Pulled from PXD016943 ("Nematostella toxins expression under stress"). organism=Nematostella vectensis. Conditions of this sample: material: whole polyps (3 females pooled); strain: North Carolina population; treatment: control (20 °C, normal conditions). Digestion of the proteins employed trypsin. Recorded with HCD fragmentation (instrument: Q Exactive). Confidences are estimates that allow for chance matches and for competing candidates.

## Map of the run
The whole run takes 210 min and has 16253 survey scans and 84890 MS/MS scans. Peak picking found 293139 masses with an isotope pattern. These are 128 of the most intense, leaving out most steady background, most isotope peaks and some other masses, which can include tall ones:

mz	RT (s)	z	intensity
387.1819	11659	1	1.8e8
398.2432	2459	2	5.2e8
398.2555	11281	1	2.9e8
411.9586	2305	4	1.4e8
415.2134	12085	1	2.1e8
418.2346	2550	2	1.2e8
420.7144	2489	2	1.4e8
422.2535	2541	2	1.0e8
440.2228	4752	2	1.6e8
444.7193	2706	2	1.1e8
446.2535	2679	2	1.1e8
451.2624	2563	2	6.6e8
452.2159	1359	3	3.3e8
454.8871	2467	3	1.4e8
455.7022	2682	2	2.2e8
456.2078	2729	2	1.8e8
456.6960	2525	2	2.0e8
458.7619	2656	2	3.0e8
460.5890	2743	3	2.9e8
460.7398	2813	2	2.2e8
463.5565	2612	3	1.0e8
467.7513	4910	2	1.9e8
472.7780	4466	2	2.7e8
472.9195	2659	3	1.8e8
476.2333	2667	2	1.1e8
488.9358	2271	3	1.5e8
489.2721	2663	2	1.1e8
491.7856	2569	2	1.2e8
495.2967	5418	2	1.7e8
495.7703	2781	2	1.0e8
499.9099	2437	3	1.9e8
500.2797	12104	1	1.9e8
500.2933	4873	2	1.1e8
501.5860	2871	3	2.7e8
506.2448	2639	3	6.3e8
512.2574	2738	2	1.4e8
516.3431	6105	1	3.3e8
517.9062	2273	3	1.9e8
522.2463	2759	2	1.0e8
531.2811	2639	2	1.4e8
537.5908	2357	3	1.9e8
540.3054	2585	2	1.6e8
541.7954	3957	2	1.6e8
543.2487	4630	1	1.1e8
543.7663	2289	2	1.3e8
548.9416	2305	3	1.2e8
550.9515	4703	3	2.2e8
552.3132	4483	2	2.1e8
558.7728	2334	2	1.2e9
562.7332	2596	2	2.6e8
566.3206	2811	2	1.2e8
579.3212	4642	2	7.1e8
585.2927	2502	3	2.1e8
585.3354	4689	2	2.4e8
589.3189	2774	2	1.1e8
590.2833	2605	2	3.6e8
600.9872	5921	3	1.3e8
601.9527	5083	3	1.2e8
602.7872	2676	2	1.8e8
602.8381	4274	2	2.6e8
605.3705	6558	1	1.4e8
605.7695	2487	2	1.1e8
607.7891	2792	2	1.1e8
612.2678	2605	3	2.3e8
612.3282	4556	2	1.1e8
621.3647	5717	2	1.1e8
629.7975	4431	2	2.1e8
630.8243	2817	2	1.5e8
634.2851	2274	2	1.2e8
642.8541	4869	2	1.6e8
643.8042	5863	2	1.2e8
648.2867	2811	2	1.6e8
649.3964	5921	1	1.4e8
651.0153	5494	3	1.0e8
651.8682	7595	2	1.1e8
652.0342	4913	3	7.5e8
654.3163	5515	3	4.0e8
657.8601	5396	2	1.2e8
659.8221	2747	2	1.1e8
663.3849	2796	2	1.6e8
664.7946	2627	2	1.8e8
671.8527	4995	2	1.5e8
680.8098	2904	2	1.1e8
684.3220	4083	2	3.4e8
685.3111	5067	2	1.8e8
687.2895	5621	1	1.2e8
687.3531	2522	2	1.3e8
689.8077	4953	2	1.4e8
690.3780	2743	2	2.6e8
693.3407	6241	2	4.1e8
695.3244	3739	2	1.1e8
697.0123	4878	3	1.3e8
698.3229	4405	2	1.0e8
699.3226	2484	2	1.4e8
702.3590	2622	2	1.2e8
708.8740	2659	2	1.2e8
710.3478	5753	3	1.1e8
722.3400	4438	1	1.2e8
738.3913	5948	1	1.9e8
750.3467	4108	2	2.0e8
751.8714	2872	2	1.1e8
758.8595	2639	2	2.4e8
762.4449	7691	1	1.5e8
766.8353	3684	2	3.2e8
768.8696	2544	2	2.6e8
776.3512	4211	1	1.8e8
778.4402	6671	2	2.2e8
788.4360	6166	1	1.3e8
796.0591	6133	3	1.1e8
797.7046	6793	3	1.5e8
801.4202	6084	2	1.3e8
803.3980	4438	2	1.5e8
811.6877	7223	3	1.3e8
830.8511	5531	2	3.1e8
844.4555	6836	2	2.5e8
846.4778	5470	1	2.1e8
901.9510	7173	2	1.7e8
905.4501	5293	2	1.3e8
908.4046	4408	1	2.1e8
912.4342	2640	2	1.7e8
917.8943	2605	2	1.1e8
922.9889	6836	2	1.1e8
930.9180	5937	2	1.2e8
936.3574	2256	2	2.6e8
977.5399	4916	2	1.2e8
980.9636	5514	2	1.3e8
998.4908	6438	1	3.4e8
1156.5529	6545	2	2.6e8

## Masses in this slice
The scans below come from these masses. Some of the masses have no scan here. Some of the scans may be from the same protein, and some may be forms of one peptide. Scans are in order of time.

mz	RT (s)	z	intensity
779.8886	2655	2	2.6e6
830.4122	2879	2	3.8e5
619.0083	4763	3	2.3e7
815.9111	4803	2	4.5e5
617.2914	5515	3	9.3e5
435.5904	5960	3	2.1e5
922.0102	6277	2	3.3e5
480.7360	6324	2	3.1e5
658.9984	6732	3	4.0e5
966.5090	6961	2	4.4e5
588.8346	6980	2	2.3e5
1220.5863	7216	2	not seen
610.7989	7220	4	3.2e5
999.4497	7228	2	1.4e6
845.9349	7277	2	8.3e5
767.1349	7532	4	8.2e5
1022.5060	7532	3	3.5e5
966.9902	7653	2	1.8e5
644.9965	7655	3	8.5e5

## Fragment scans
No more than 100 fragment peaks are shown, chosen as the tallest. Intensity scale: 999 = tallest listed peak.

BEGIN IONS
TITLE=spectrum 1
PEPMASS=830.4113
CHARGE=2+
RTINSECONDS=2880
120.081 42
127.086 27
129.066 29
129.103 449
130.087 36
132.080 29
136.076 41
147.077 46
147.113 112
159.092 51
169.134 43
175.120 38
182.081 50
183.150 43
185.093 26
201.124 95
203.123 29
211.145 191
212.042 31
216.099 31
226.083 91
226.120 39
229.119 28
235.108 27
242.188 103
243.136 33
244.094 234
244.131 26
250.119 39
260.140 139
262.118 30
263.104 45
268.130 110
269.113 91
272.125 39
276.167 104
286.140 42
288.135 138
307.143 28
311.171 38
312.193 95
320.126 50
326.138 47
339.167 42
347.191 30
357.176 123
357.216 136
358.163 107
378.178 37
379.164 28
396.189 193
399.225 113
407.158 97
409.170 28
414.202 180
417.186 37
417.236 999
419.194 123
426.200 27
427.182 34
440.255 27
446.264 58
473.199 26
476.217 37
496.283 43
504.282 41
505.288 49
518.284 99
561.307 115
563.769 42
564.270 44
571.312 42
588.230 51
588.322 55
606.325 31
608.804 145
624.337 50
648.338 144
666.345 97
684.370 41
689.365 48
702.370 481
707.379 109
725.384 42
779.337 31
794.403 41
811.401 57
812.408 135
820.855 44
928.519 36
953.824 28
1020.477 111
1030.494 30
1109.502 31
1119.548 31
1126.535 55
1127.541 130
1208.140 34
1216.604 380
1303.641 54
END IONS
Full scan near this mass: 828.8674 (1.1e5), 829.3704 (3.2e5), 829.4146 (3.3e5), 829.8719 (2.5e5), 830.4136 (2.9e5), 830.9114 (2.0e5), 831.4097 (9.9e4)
Proposed peptide: ENLSPVC(+57.02)SVNNPTTK
Match confidence: 0.99
Protein: Uncharacterized protein (NEMVEDRAFT_v1g218266, A7SVU4)
Peak identities:
129.103: y1-H2O
1216.604: y11
244.094: b2
608.804: y11^2+
357.176: b3
147.113: y1
1020.477: y9
226.083: b2-H2O
446.264: y4
1303.641: y12
339.167: b3-H2O
130.087: y1-NH3
427.182: b4-NH3
1119.548: y10
216.099: a2
426.200: b4-H2O

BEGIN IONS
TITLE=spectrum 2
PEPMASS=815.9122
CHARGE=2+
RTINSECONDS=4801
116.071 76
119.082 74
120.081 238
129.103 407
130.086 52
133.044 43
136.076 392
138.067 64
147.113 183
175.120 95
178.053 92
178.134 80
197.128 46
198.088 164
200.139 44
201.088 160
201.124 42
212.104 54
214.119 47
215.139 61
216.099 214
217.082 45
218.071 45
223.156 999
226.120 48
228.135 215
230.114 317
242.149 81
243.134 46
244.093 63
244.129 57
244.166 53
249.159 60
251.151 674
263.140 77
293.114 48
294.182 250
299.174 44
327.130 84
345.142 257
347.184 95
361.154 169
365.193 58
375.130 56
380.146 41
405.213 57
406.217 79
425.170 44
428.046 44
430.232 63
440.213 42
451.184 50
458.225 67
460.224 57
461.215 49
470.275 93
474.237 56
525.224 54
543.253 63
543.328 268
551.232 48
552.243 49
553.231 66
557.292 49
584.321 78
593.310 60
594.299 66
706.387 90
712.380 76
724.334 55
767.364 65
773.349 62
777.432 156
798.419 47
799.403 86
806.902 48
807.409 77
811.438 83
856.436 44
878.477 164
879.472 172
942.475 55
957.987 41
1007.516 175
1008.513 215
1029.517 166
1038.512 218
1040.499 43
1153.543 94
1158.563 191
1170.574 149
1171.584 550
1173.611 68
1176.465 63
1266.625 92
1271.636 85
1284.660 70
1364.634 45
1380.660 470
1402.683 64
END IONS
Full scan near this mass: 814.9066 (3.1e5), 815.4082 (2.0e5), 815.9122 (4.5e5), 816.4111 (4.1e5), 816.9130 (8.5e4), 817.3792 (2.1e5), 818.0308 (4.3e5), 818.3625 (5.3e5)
Proposed peptide: HINLDGTINTEEFK
Match confidence: 0.99
Protein: U5 small nuclear ribonucleoprotein 200 kDa helicase (NEMVEDRAFT_v1g158557, A7RH22)
Peak identities:
223.156: a2
251.151: b2
1380.660: y12
129.103: y1-H2O
345.142: int NTE
294.182: y2
120.081: immonium F
1038.512: y9
147.113: y1
347.184: b3-H2O
1153.543: y10
1266.625: y11
327.130: int NTE-H2O
807.409: precursor-H2O^2+ M+1
458.225: int INTE
767.364: y6
430.232: int TINT
593.310: b5
365.193: b3
405.213: y3-H2O
130.086: y1-NH3
806.902: precursor-H2O^2+

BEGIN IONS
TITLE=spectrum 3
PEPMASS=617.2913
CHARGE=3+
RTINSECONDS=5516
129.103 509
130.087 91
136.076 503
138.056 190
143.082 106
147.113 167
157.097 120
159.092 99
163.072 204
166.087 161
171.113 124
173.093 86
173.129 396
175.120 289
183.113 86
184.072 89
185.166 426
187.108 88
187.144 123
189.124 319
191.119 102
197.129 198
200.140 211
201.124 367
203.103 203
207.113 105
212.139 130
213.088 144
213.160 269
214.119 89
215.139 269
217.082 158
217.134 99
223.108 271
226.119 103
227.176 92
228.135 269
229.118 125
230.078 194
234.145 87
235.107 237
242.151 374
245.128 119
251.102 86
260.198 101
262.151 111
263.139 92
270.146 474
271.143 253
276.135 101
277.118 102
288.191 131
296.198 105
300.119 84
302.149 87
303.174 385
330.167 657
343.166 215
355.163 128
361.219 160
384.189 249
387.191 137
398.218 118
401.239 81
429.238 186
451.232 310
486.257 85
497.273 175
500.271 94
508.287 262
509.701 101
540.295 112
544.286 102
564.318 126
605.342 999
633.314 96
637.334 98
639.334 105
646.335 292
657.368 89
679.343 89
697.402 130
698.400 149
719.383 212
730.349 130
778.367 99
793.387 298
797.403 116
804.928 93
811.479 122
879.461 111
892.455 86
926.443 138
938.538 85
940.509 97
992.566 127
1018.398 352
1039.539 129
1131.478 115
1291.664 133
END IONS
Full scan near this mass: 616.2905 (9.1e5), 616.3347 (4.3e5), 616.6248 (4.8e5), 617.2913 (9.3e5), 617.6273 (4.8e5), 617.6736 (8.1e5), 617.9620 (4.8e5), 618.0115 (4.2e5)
Proposed peptide: FLHC(+57.02)TEDDLNPFVSR
Match confidence: 0.99
Protein: U5 small nuclear ribonucleoprotein 200 kDa helicase (NEMVEDRAFT_v1g158557, A7RH22)
Peak identities:
605.342: y5
303.174: y5^2+
1018.398: b8
175.120: y1
508.287: y4
719.383: y6
361.219: y3
245.128: y2-NH3
398.218: b3
1131.478: b9
262.151: y2
509.701: b8^2+

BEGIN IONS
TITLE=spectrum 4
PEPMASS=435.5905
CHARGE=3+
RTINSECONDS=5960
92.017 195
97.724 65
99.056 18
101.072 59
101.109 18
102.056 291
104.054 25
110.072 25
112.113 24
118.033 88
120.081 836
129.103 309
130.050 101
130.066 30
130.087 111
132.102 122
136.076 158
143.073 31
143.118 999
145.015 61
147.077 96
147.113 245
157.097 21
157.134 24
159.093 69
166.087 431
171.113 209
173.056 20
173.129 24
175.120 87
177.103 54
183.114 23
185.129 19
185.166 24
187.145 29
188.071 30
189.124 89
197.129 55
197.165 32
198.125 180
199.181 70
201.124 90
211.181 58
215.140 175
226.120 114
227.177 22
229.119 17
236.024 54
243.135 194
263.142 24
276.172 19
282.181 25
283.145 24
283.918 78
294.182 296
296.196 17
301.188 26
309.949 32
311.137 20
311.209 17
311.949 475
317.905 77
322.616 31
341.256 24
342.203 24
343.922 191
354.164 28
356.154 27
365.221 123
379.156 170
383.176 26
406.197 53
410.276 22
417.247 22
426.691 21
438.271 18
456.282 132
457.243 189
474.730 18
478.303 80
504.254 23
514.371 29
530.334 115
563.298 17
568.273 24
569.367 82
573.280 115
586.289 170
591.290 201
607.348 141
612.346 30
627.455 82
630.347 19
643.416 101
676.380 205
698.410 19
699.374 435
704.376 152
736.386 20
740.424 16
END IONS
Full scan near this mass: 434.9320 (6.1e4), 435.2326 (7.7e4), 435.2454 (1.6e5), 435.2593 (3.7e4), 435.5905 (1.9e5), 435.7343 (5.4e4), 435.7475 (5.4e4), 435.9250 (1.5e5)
Proposed peptide: KVLDLEELAFK
Match confidence: 0.99
Protein: U5 small nuclear ribonucleoprotein 200 kDa helicase (NEMVEDRAFT_v1g158557, A7RH22)
Peak identities:
120.081: immonium F
129.103: y1-H2O
294.182: y2
102.056: immonium E
147.113: y1
607.348: y5
456.282: b4
365.221: y3
130.087: y1-NH3
569.367: b5
478.303: y4
341.256: b3
342.203: int LDL
183.114: y3^2+
736.386: y6
698.410: b6
276.172: y2-H2O
101.109: a1
438.271: b4-H2O

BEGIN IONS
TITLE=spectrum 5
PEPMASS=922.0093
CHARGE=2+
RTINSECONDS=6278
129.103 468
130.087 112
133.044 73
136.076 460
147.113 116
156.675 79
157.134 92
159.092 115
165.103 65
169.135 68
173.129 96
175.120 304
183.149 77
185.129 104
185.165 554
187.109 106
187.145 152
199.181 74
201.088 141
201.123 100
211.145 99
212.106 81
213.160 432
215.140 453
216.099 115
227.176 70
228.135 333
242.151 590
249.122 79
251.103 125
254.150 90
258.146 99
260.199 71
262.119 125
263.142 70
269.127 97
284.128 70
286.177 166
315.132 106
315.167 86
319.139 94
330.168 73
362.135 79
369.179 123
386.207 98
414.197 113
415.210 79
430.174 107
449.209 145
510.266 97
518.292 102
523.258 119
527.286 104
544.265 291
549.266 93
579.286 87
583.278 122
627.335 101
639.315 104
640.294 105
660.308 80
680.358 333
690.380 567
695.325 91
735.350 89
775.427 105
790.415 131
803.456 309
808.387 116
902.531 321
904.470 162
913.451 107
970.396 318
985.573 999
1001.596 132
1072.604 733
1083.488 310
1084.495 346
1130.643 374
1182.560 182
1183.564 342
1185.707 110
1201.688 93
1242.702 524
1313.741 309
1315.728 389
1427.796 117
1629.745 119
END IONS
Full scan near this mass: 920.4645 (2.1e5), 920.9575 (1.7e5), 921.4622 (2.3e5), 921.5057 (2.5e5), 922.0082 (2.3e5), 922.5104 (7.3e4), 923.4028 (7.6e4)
Proposed peptide: LADNLNAEVVLGSVQTAK isolated at M+1
Match confidence: 0.99
Protein: U5 small nuclear ribonucleoprotein 200 kDa helicase (NEMVEDRAFT_v1g158557, A7RH22)
Peak identities:
690.380: y7
129.103: y1-H2O
1315.728: y13
1130.643: y11
902.531: y9
803.456: y8
1001.596: y10
147.113: y1
414.197: b4
130.087: y1-NH3
185.129: b2
527.286: b5
201.123: y2-NH3
386.207: a4
1201.688: y12
157.134: a2

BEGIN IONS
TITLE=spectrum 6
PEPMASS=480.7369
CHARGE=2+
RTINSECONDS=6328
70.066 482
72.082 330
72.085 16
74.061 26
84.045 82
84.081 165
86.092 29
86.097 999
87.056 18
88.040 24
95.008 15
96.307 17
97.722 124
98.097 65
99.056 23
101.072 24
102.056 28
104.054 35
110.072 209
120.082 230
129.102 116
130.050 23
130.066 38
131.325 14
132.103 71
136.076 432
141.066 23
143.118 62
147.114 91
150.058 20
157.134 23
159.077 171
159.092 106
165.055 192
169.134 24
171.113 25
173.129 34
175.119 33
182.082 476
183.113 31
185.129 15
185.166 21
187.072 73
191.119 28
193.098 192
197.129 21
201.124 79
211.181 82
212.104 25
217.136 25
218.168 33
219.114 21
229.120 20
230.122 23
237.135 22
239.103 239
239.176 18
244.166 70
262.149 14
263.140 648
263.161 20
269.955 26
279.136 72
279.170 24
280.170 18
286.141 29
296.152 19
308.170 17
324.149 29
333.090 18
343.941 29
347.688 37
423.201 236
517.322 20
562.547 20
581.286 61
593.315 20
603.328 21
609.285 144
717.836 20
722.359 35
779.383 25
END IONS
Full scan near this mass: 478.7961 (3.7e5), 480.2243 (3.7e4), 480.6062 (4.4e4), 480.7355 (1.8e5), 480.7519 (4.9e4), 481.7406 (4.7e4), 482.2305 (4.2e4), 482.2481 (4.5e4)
Proposed peptide: DAVHWLGY
Match confidence: 0.95
Protein: U5 small nuclear ribonucleoprotein 200 kDa helicase (NEMVEDRAFT_v1g158557, A7RH22)
Peak identities:
86.097: immonium L/I
182.082: y1
136.076: immonium Y
72.082: immonium V
239.103: y2
423.201: b4
110.072: immonium H
159.077: a2
609.285: b5
159.092: immonium W
187.072: b2
143.118: int AV-CO
581.286: a5
722.359: b6
324.149: int HW
286.141: b3
779.383: b7
212.104: b4^2+
171.113: int AV
88.040: a1
237.135: int VH
296.152: int HW-CO

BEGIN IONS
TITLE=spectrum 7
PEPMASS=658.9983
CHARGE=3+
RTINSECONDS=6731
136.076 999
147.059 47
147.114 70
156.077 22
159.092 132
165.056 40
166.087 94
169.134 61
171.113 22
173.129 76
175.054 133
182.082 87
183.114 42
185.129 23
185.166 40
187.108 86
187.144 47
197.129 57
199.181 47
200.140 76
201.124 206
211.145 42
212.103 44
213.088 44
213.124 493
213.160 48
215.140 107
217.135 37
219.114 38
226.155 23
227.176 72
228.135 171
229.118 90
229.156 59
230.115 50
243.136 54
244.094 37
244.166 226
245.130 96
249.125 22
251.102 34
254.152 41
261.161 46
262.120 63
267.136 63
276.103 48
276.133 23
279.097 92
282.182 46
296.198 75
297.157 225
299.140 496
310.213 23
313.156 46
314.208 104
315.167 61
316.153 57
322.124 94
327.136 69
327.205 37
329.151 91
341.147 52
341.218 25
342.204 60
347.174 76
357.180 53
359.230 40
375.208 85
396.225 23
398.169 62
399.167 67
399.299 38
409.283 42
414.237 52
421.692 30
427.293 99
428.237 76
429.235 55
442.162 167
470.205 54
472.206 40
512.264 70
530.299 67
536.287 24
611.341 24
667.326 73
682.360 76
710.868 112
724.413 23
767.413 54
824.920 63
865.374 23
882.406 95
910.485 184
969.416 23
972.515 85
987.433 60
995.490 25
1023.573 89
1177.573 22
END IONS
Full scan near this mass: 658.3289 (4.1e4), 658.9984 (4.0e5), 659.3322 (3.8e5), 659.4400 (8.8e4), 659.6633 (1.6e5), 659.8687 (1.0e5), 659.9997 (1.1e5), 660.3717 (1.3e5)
Proposed peptide: YYDLGPNEIGELVHMPK
Match confidence: 0.99
Protein: U5 small nuclear ribonucleoprotein 200 kDa helicase (NEMVEDRAFT_v1g158557, A7RH22)
Peak identities:
136.076: immonium Y
299.140: a2
244.166: y2
910.485: y8
442.162: b3
710.868: y13^2+
1023.573: y9
375.208: y3
682.360: y12^2+
512.264: y4
147.114: y1
327.136: b2
824.920: y15^2+
398.169: int GPNE
342.204: int ELV
767.413: y14^2+
357.180: int NEI
341.147: int PNE
611.341: y5
724.413: y6
226.155: y2-H2O

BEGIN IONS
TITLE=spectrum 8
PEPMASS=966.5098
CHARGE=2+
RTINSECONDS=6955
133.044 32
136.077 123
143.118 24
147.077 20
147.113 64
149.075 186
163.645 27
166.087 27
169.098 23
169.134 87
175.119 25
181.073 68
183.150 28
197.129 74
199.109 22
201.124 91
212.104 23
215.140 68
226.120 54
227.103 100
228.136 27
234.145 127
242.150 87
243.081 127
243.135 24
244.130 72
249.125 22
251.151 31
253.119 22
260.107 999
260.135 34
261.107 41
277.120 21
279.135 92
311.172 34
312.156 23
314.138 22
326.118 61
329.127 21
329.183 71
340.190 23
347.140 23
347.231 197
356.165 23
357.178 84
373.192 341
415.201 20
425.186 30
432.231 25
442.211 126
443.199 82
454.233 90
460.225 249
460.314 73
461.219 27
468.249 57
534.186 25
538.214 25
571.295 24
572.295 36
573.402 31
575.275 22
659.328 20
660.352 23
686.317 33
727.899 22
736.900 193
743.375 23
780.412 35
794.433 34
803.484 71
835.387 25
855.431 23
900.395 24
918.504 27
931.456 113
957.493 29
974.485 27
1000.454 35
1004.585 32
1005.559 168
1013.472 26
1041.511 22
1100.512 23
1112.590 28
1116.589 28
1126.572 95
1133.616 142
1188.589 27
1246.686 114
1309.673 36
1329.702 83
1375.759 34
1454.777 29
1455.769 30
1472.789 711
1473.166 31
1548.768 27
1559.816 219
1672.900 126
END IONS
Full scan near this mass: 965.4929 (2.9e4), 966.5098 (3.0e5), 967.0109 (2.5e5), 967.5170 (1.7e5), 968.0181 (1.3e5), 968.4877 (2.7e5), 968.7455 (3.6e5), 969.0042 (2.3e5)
Proposed peptide: MQLSPELQSDTELILSK
Match confidence: 0.99
Protein: U5 small nuclear ribonucleoprotein 200 kDa helicase (NEMVEDRAFT_v1g158557, A7RH22)
Peak identities:
260.107: b2
1472.789: y13
373.192: b3
460.225: b4
1559.816: y14
347.231: y3
736.900: y13^2+
1005.559: y9
1133.616: y10
243.081: b2-NH3
234.145: y2
442.211: b4-H2O
1672.900: y15
1246.686: y11
227.103: int PE
201.124: int LS
242.150: int QL
443.199: b4-NH3
460.314: y4
329.183: int QLS
803.484: y7
215.140: int EL-CO
147.113: y1
468.249: int PELQ
780.412: y14^2+
1375.759: y12
311.172: int QLS-H2O
686.317: b6
573.402: y5
1455.769: y13-NH3
957.493: precursor-H2O^2+
1454.777: y13-H2O
1116.589: y10-NH3
918.504: y8
432.231: a4
243.135: int EL
356.165: b3-NH3
340.190: int PEL
199.109: int PE-CO
727.899: y13-H2O^2+
314.138: int SPE

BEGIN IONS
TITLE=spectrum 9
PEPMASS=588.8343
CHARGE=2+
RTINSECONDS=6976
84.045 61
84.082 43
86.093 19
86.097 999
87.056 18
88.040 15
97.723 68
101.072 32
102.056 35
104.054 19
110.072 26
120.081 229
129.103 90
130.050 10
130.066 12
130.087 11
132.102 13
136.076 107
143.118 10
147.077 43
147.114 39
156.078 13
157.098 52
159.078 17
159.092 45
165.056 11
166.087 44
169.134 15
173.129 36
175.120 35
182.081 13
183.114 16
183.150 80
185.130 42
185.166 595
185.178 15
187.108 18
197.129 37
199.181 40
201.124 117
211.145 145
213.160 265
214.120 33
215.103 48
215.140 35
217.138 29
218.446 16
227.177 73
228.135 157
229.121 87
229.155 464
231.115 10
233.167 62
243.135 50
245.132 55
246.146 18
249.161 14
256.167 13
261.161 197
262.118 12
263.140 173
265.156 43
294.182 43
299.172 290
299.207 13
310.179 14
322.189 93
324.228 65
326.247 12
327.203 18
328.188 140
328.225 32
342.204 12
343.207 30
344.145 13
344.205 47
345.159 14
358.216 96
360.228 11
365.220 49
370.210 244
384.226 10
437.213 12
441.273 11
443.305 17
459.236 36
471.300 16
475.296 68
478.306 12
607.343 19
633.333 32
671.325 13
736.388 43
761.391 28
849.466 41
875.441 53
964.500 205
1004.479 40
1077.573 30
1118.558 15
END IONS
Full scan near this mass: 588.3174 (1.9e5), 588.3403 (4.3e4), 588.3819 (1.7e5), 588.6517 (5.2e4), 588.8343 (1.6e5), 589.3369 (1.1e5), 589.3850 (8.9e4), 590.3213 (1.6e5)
Compared with scan 4, this peptide measures about 128.10 Da lighter. The peaks in common include that scan's y1, y2, y3, y4, y5 and y6. Shifted by that mass: that scan's b3 to 213.160 (b2 here), b4 to 328.188 (b3 here), b5 to 441.273 (b4 here).
Proposed peptide: VLDLEELAFK
Match confidence: 0.99
Protein: U5 small nuclear ribonucleoprotein 200 kDa helicase (NEMVEDRAFT_v1g158557, A7RH22)
Peak identities:
86.097: immonium L/I
185.166: a2
213.160: b2
120.081: immonium F
964.500: y8
328.188: b3
129.103: y1-H2O
84.045: immonium E-H2O
365.220: y3
736.388: y6
294.182: y2
84.082: immonium K-NH3
849.466: y7
147.114: y1
102.056: immonium E
1077.573: y9
607.343: y5
88.040: immonium D
310.179: b3-H2O
342.204: int LDL
478.306: y4
441.273: b4
130.087: y1-NH3

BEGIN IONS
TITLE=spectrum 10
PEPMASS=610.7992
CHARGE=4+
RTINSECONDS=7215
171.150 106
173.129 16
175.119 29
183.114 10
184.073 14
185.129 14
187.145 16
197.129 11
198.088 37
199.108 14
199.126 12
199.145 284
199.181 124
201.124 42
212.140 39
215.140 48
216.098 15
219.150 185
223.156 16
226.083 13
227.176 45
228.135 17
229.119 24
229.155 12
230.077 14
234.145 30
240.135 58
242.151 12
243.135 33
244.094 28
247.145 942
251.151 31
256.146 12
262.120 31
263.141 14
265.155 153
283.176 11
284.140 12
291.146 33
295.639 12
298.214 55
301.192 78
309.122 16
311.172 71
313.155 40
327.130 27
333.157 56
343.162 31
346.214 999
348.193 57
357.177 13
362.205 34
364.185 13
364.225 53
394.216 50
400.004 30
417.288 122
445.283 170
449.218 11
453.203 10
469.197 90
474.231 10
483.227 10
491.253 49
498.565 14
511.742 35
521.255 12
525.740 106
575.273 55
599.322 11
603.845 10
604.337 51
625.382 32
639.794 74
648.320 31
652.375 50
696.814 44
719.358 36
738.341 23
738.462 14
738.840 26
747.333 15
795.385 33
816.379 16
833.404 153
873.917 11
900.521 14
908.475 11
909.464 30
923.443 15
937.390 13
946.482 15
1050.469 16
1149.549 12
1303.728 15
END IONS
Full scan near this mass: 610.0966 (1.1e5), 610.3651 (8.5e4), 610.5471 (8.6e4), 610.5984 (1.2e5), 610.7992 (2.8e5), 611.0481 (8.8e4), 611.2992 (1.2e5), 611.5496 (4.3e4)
Proposed peptide: HLSDHMSELVENTLNDLEQSK isolated at M+1
Match confidence: 0.99
Protein: U5 small nuclear ribonucleoprotein 200 kDa helicase (NEMVEDRAFT_v1g158557, A7RH22)
Peak identities:
833.404: y7
525.740: b9^2+
469.197: b8^2+
639.794: b11^2+
575.273: b10^2+
604.337: y5
491.253: y4
696.814: b12^2+
719.358: y6
362.205: y3
251.151: b2
234.145: y2
738.840: b13-H2O^2+ M+1
738.341: b13-H2O^2+
223.156: a2
816.379: y7-NH3
1050.469: b9
747.333: b13^2+
946.482: y8
498.565: b13^3+
937.390: b8
1149.549: b10
295.639: b5^2+

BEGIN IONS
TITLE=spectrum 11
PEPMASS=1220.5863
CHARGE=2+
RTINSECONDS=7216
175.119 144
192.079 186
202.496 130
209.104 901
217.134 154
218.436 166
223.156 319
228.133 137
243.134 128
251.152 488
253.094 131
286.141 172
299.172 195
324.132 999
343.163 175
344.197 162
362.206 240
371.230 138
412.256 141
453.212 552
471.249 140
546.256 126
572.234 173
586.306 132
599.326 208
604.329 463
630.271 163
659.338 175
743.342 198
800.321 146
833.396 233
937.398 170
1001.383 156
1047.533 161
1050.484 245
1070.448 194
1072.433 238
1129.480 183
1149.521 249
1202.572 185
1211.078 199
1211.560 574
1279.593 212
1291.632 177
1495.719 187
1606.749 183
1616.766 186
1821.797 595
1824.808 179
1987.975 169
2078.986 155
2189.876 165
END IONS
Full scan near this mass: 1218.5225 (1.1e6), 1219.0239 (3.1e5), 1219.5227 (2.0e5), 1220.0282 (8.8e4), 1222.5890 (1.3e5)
Proposed peptide: HLSDHMSELVENTLNDLEQSK isolated at M+1
Match confidence: 0.90
Protein: U5 small nuclear ribonucleoprotein 200 kDa helicase (NEMVEDRAFT_v1g158557, A7RH22)
Peak identities:
1211.560: precursor-NH3^2+
453.212: b4
251.152: b2
604.329: y5
223.156: a2
1149.521: b10
1050.484: b9
362.206: y3
833.396: y7
1211.078: precursor-H2O^2+
1606.749: b14
343.163: int VEN
937.398: b8
344.197: y3-H2O
1047.533: y9
471.249: int ELVE

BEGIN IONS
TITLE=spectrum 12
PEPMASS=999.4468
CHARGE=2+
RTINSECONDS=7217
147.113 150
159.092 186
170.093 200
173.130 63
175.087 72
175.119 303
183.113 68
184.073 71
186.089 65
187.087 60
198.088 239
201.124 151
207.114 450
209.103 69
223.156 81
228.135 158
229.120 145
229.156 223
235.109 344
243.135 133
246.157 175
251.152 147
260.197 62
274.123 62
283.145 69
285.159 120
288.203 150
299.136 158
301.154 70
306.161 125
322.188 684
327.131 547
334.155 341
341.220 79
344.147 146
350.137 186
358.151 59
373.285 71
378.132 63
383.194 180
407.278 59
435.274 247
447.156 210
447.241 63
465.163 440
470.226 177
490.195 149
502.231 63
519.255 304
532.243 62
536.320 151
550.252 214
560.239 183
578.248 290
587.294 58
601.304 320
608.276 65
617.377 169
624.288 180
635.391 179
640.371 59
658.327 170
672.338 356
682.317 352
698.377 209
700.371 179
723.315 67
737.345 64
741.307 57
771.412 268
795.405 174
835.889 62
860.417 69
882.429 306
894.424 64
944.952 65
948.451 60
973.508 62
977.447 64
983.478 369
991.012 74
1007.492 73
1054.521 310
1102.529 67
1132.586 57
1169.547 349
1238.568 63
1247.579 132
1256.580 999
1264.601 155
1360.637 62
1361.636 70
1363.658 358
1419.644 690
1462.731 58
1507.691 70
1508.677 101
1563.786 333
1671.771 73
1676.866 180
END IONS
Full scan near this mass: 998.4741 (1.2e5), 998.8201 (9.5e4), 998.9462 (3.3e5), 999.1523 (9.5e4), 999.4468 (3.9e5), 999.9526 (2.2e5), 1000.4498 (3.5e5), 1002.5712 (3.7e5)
Proposed peptide: SFDDLYSDATSLYGSEAR isolated at M+1
Match confidence: 0.99
Protein: Uncharacterized protein (NEMVEDRAFT_v1g218266, A7SVU4)
Peak identities:
1256.580: y12
1419.644: y13
207.114: a2
465.163: b4
983.478: y9
682.317: y6
1169.547: y11
235.109: b2
1054.521: y10
882.429: y8
519.255: y5
175.119: y1
578.248: b5
550.252: a5
447.156: b4-H2O
350.137: b3
560.239: b5-H2O
246.157: y2
795.405: y7
344.147: int DDL
1238.568: y12-H2O
502.231: y5-NH3
378.132: int FDD
741.307: b6

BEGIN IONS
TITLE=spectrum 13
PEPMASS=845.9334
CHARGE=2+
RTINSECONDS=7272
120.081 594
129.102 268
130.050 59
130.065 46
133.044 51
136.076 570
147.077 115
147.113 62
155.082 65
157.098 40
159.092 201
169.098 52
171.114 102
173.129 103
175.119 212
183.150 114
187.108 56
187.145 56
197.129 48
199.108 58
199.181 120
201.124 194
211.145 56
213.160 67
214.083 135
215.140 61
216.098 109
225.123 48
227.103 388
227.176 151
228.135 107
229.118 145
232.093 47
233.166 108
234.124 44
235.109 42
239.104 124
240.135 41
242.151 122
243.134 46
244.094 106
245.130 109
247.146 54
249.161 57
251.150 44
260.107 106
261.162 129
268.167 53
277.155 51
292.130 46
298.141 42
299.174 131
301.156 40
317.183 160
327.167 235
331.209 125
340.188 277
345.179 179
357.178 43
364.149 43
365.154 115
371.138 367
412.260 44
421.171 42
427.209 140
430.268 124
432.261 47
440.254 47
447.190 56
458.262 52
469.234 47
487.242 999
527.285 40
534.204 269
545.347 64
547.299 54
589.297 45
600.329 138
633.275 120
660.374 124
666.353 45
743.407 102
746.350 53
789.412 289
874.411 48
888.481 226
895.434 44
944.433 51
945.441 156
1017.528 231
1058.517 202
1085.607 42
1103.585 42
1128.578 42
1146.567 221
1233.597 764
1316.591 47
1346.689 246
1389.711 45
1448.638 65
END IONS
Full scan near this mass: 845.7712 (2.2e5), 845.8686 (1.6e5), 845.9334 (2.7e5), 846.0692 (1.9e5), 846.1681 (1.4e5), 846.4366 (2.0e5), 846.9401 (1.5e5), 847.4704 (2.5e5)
Proposed peptide: GSSLLSEEVEDLTGVR
Match confidence: 0.99
Protein: U5 small nuclear ribonucleoprotein 200 kDa helicase (NEMVEDRAFT_v1g158557, A7RH22)
Peak identities:
1233.597: y11
789.412: y7
1346.689: y12
327.167: b4-H2O
1017.528: y9
888.481: y8
1146.567: y10
175.119: y1
345.179: b4
317.183: a4
214.083: b3-H2O
331.209: y3
660.374: y6
430.268: a5
545.347: y5
458.262: b5
232.093: b3
432.261: y4
440.254: b5-H2O
527.285: b6-H2O

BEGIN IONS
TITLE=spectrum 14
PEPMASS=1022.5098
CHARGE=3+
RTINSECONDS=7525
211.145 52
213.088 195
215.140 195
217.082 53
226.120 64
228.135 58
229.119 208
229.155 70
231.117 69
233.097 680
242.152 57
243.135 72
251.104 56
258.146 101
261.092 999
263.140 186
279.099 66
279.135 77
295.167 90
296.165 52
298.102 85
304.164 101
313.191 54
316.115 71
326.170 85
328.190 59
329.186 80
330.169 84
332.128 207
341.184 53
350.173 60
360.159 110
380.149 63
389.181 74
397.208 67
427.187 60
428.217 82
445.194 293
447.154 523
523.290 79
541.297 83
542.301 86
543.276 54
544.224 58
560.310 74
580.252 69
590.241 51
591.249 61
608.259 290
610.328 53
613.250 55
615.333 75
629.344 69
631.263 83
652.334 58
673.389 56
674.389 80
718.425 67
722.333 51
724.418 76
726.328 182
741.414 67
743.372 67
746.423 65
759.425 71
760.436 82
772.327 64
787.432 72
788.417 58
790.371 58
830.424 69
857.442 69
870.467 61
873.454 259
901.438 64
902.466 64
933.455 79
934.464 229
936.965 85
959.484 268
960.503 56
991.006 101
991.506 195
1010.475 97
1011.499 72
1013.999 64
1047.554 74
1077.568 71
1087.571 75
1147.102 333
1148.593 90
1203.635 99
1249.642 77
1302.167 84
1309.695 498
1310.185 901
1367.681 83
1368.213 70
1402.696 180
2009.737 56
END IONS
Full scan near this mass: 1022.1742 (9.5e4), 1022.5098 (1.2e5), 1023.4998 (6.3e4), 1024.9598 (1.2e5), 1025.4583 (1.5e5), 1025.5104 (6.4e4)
Proposed peptide: MEADPDLAQILHALNETDKGDLIQEER isolated at M+1
Match confidence: 0.99
Protein: U5 small nuclear ribonucleoprotein 200 kDa helicase (NEMVEDRAFT_v1g158557, A7RH22)
Peak identities:
261.092: b2
233.097: a2
447.154: b4
1309.695: y23^2+
1147.102: y20^2+
959.484: y8
934.464: y16^2+
332.128: b3
991.506: y17^2+ M+1
1402.696: y25^2+
991.006: y17^2+
304.164: y2
1203.635: y21^2+
298.102: int EAD-H2O
326.170: int PDL
428.217: int DLAQ
1087.571: y9
1047.554: y18^2+
787.432: y6
316.115: int EAD
830.424: y14^2+
397.208: int PDLA
772.327: b7
902.466: y7
652.334: y11^2+
313.191: int LAQ

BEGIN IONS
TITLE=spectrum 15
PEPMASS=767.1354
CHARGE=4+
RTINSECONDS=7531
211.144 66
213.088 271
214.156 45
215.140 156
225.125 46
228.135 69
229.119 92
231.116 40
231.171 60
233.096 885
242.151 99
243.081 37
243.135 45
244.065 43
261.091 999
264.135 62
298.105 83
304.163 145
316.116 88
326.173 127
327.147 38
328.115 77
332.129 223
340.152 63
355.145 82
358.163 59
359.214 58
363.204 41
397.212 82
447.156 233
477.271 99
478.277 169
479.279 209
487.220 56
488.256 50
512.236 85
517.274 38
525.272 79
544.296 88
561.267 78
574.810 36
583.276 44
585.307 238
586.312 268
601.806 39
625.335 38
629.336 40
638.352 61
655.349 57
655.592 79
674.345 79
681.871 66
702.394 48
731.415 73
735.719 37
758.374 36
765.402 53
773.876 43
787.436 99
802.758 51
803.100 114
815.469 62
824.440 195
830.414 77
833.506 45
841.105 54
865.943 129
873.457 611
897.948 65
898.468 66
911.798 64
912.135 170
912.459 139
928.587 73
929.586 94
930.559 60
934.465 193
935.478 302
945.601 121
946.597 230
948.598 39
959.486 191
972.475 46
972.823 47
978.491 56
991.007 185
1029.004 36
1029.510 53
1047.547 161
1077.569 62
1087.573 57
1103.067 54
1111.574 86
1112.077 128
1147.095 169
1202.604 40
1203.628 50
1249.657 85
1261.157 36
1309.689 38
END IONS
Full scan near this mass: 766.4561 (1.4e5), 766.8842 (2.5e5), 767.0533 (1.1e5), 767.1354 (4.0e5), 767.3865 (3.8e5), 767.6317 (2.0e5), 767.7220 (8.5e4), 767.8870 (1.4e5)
Proposed peptide: MEADPDLAQILHALNETDKGDLIQEER isolated at M+1
Match confidence: 0.99
Protein: U5 small nuclear ribonucleoprotein 200 kDa helicase (NEMVEDRAFT_v1g158557, A7RH22)
Peak identities:
261.091: b2
233.096: a2
873.457: y23^3+
935.478: y25^3+
213.088: int DP
447.156: b4
332.129: b3
934.465: y16^2+
959.486: y8
991.007: y17^2+
912.135: y24^3+ M+1
1147.095: y20^2+
1047.547: y18^2+
304.163: y2
865.943: y15^2+
1112.077: y19^2+ M+1
326.173: int PDL
803.100: y21^3+ M+1
242.151: int QI
787.436: y6
229.119: int DL
316.116: int EAD
544.296: y9^2+
1111.574: y19^2+
298.105: int EAD-H2O
397.212: int PDLA
525.272: int PDLAQ
674.345: y5
561.267: y4
328.115: int DPD
830.414: y14^2+
228.135: int LN
911.798: y24^3+
638.352: int PDLAQI
1087.573: y9
978.491: y26^3+
1103.067: y19-NH3^2+
841.105: y22^3+
802.758: y21^3+
1203.628: y21^2+
214.156: int QI-CO
773.876: y13^2+
1202.604: y10
601.806: y10^2+
1309.689: y23^2+
243.081: b2-H2O
1261.157: y22^2+

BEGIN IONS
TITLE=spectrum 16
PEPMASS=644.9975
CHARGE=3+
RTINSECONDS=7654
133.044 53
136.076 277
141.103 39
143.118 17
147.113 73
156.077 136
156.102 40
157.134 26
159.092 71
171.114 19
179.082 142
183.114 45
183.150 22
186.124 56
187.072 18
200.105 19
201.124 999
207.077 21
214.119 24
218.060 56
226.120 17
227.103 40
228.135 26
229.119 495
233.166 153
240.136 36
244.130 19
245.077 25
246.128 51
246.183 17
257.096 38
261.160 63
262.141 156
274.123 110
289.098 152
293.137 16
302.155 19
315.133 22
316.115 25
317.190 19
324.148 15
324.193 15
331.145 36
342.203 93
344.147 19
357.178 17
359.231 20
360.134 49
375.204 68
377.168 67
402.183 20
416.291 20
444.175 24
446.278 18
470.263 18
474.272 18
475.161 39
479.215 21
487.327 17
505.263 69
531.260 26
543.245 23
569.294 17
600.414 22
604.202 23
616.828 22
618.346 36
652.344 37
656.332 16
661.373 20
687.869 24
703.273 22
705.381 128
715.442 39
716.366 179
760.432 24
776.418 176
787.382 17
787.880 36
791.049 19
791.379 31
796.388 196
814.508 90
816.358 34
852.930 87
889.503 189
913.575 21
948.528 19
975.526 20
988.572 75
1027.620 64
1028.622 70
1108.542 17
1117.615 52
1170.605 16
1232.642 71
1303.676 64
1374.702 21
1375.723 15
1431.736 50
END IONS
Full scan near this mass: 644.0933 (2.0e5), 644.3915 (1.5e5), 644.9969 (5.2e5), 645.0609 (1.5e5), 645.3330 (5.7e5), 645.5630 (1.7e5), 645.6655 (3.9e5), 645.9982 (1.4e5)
Proposed peptide: DILC(+57.02)GAADEVLASLKDDK
Match confidence: 0.99
Protein: U5 small nuclear ribonucleoprotein 200 kDa helicase (NEMVEDRAFT_v1g158557, A7RH22)
Peak identities:
201.124: a2
229.119: b2
796.388: y15^2+
889.503: y8
716.366: y14^2+
776.418: y7
262.141: y2
289.098: int C(+57.02)GA
705.381: y6
274.123: int LC(+57.02)
342.203: b3
852.930: y16^2+
988.572: y9
147.113: y1
1232.642: y11
505.263: y4
377.168: y3
1303.676: y12
218.060: int C(+57.02)G
133.044: immonium C(cam)
1117.615: y10
246.128: int LC(+57.02)-CO
1431.736: y14
360.134: int C(+57.02)GAA
652.344: y12^2+
787.880: y15-NH3^2+
618.346: y5
331.145: int LC(+57.02)G
816.358: b8
531.260: y15^3+
245.077: int DE
316.115: int ADE
315.133: int GAAD
616.828: y11^2+
402.183: int LC(+57.02)GA
244.130: y2-H2O
200.105: int GAA
344.147: int DEV
187.072: int AD
787.382: y15-H2O^2+
324.193: b3-H2O

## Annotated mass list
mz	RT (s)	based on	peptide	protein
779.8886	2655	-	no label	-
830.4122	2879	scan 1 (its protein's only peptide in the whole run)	ENLSPVC(+57.02)SVNNPTTK	Uncharacterized protein (A7SVU4) (rests on one peptide)
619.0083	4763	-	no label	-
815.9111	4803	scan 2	HINLDGTINTEEFK	U5 small nuclear ribonucleoprotein 200 kDa helicase (A7RH22)
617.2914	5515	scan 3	FLHC(+57.02)TEDDLNPFVSR	U5 small nuclear ribonucleoprotein 200 kDa helicase (A7RH22)
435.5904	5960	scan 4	KVLDLEELAFK	U5 small nuclear ribonucleoprotein 200 kDa helicase (A7RH22)
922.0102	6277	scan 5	LADNLNAEVVLGSVQTAK isolated at M+1	U5 small nuclear ribonucleoprotein 200 kDa helicase (A7RH22)
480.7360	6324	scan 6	DAVHWLGY	U5 small nuclear ribonucleoprotein 200 kDa helicase (A7RH22)
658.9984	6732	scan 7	YYDLGPNEIGELVHMPK	U5 small nuclear ribonucleoprotein 200 kDa helicase (A7RH22)
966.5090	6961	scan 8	MQLSPELQSDTELILSK	U5 small nuclear ribonucleoprotein 200 kDa helicase (A7RH22)
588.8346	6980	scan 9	VLDLEELAFK	U5 small nuclear ribonucleoprotein 200 kDa helicase (A7RH22)
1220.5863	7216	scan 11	HLSDHMSELVENTLNDLEQSK isolated at M+1	U5 small nuclear ribonucleoprotein 200 kDa helicase (A7RH22)
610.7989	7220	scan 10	HLSDHMSELVENTLNDLEQSK isolated at M+1	U5 small nuclear ribonucleoprotein 200 kDa helicase (A7RH22)
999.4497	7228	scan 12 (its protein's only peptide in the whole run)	SFDDLYSDATSLYGSEAR isolated at M+1	Uncharacterized protein (A7SVU4) (rests on one peptide)
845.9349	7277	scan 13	GSSLLSEEVEDLTGVR	U5 small nuclear ribonucleoprotein 200 kDa helicase (A7RH22)
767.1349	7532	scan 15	MEADPDLAQILHALNETDKGDLIQEER isolated at M+1	U5 small nuclear ribonucleoprotein 200 kDa helicase (A7RH22)
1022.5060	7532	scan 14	MEADPDLAQILHALNETDKGDLIQEER isolated at M+1	U5 small nuclear ribonucleoprotein 200 kDa helicase (A7RH22)
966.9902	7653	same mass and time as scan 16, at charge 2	DILC(+57.02)GAADEVLASLKDDK	U5 small nuclear ribonucleoprotein 200 kDa helicase (A7RH22)
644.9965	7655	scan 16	DILC(+57.02)GAADEVLASLKDDK	U5 small nuclear ribonucleoprotein 200 kDa helicase (A7RH22)

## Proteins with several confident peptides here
- Scans 1 and 12: 2 peptides of Uncharacterized protein (NEMVEDRAFT_v1g218266, A7SVU4). These scans cover residues 407-424 and 568-582 of its 740 residues.
- Scans 2, 3, 4, 5, 6, 7, 8, 9, 10, 11, 13, 14, 15 and 16: 12 peptides of U5 small nuclear ribonucleoprotein 200 kDa helicase (NEMVEDRAFT_v1g158557, A7RH22). These scans cover residues 85-100, 129-146, 346-372, 405-415, 524-537, 897-922, 1153-1169, 1589-1603, 1780-1800 and 1902-1918 of its 2147 residues.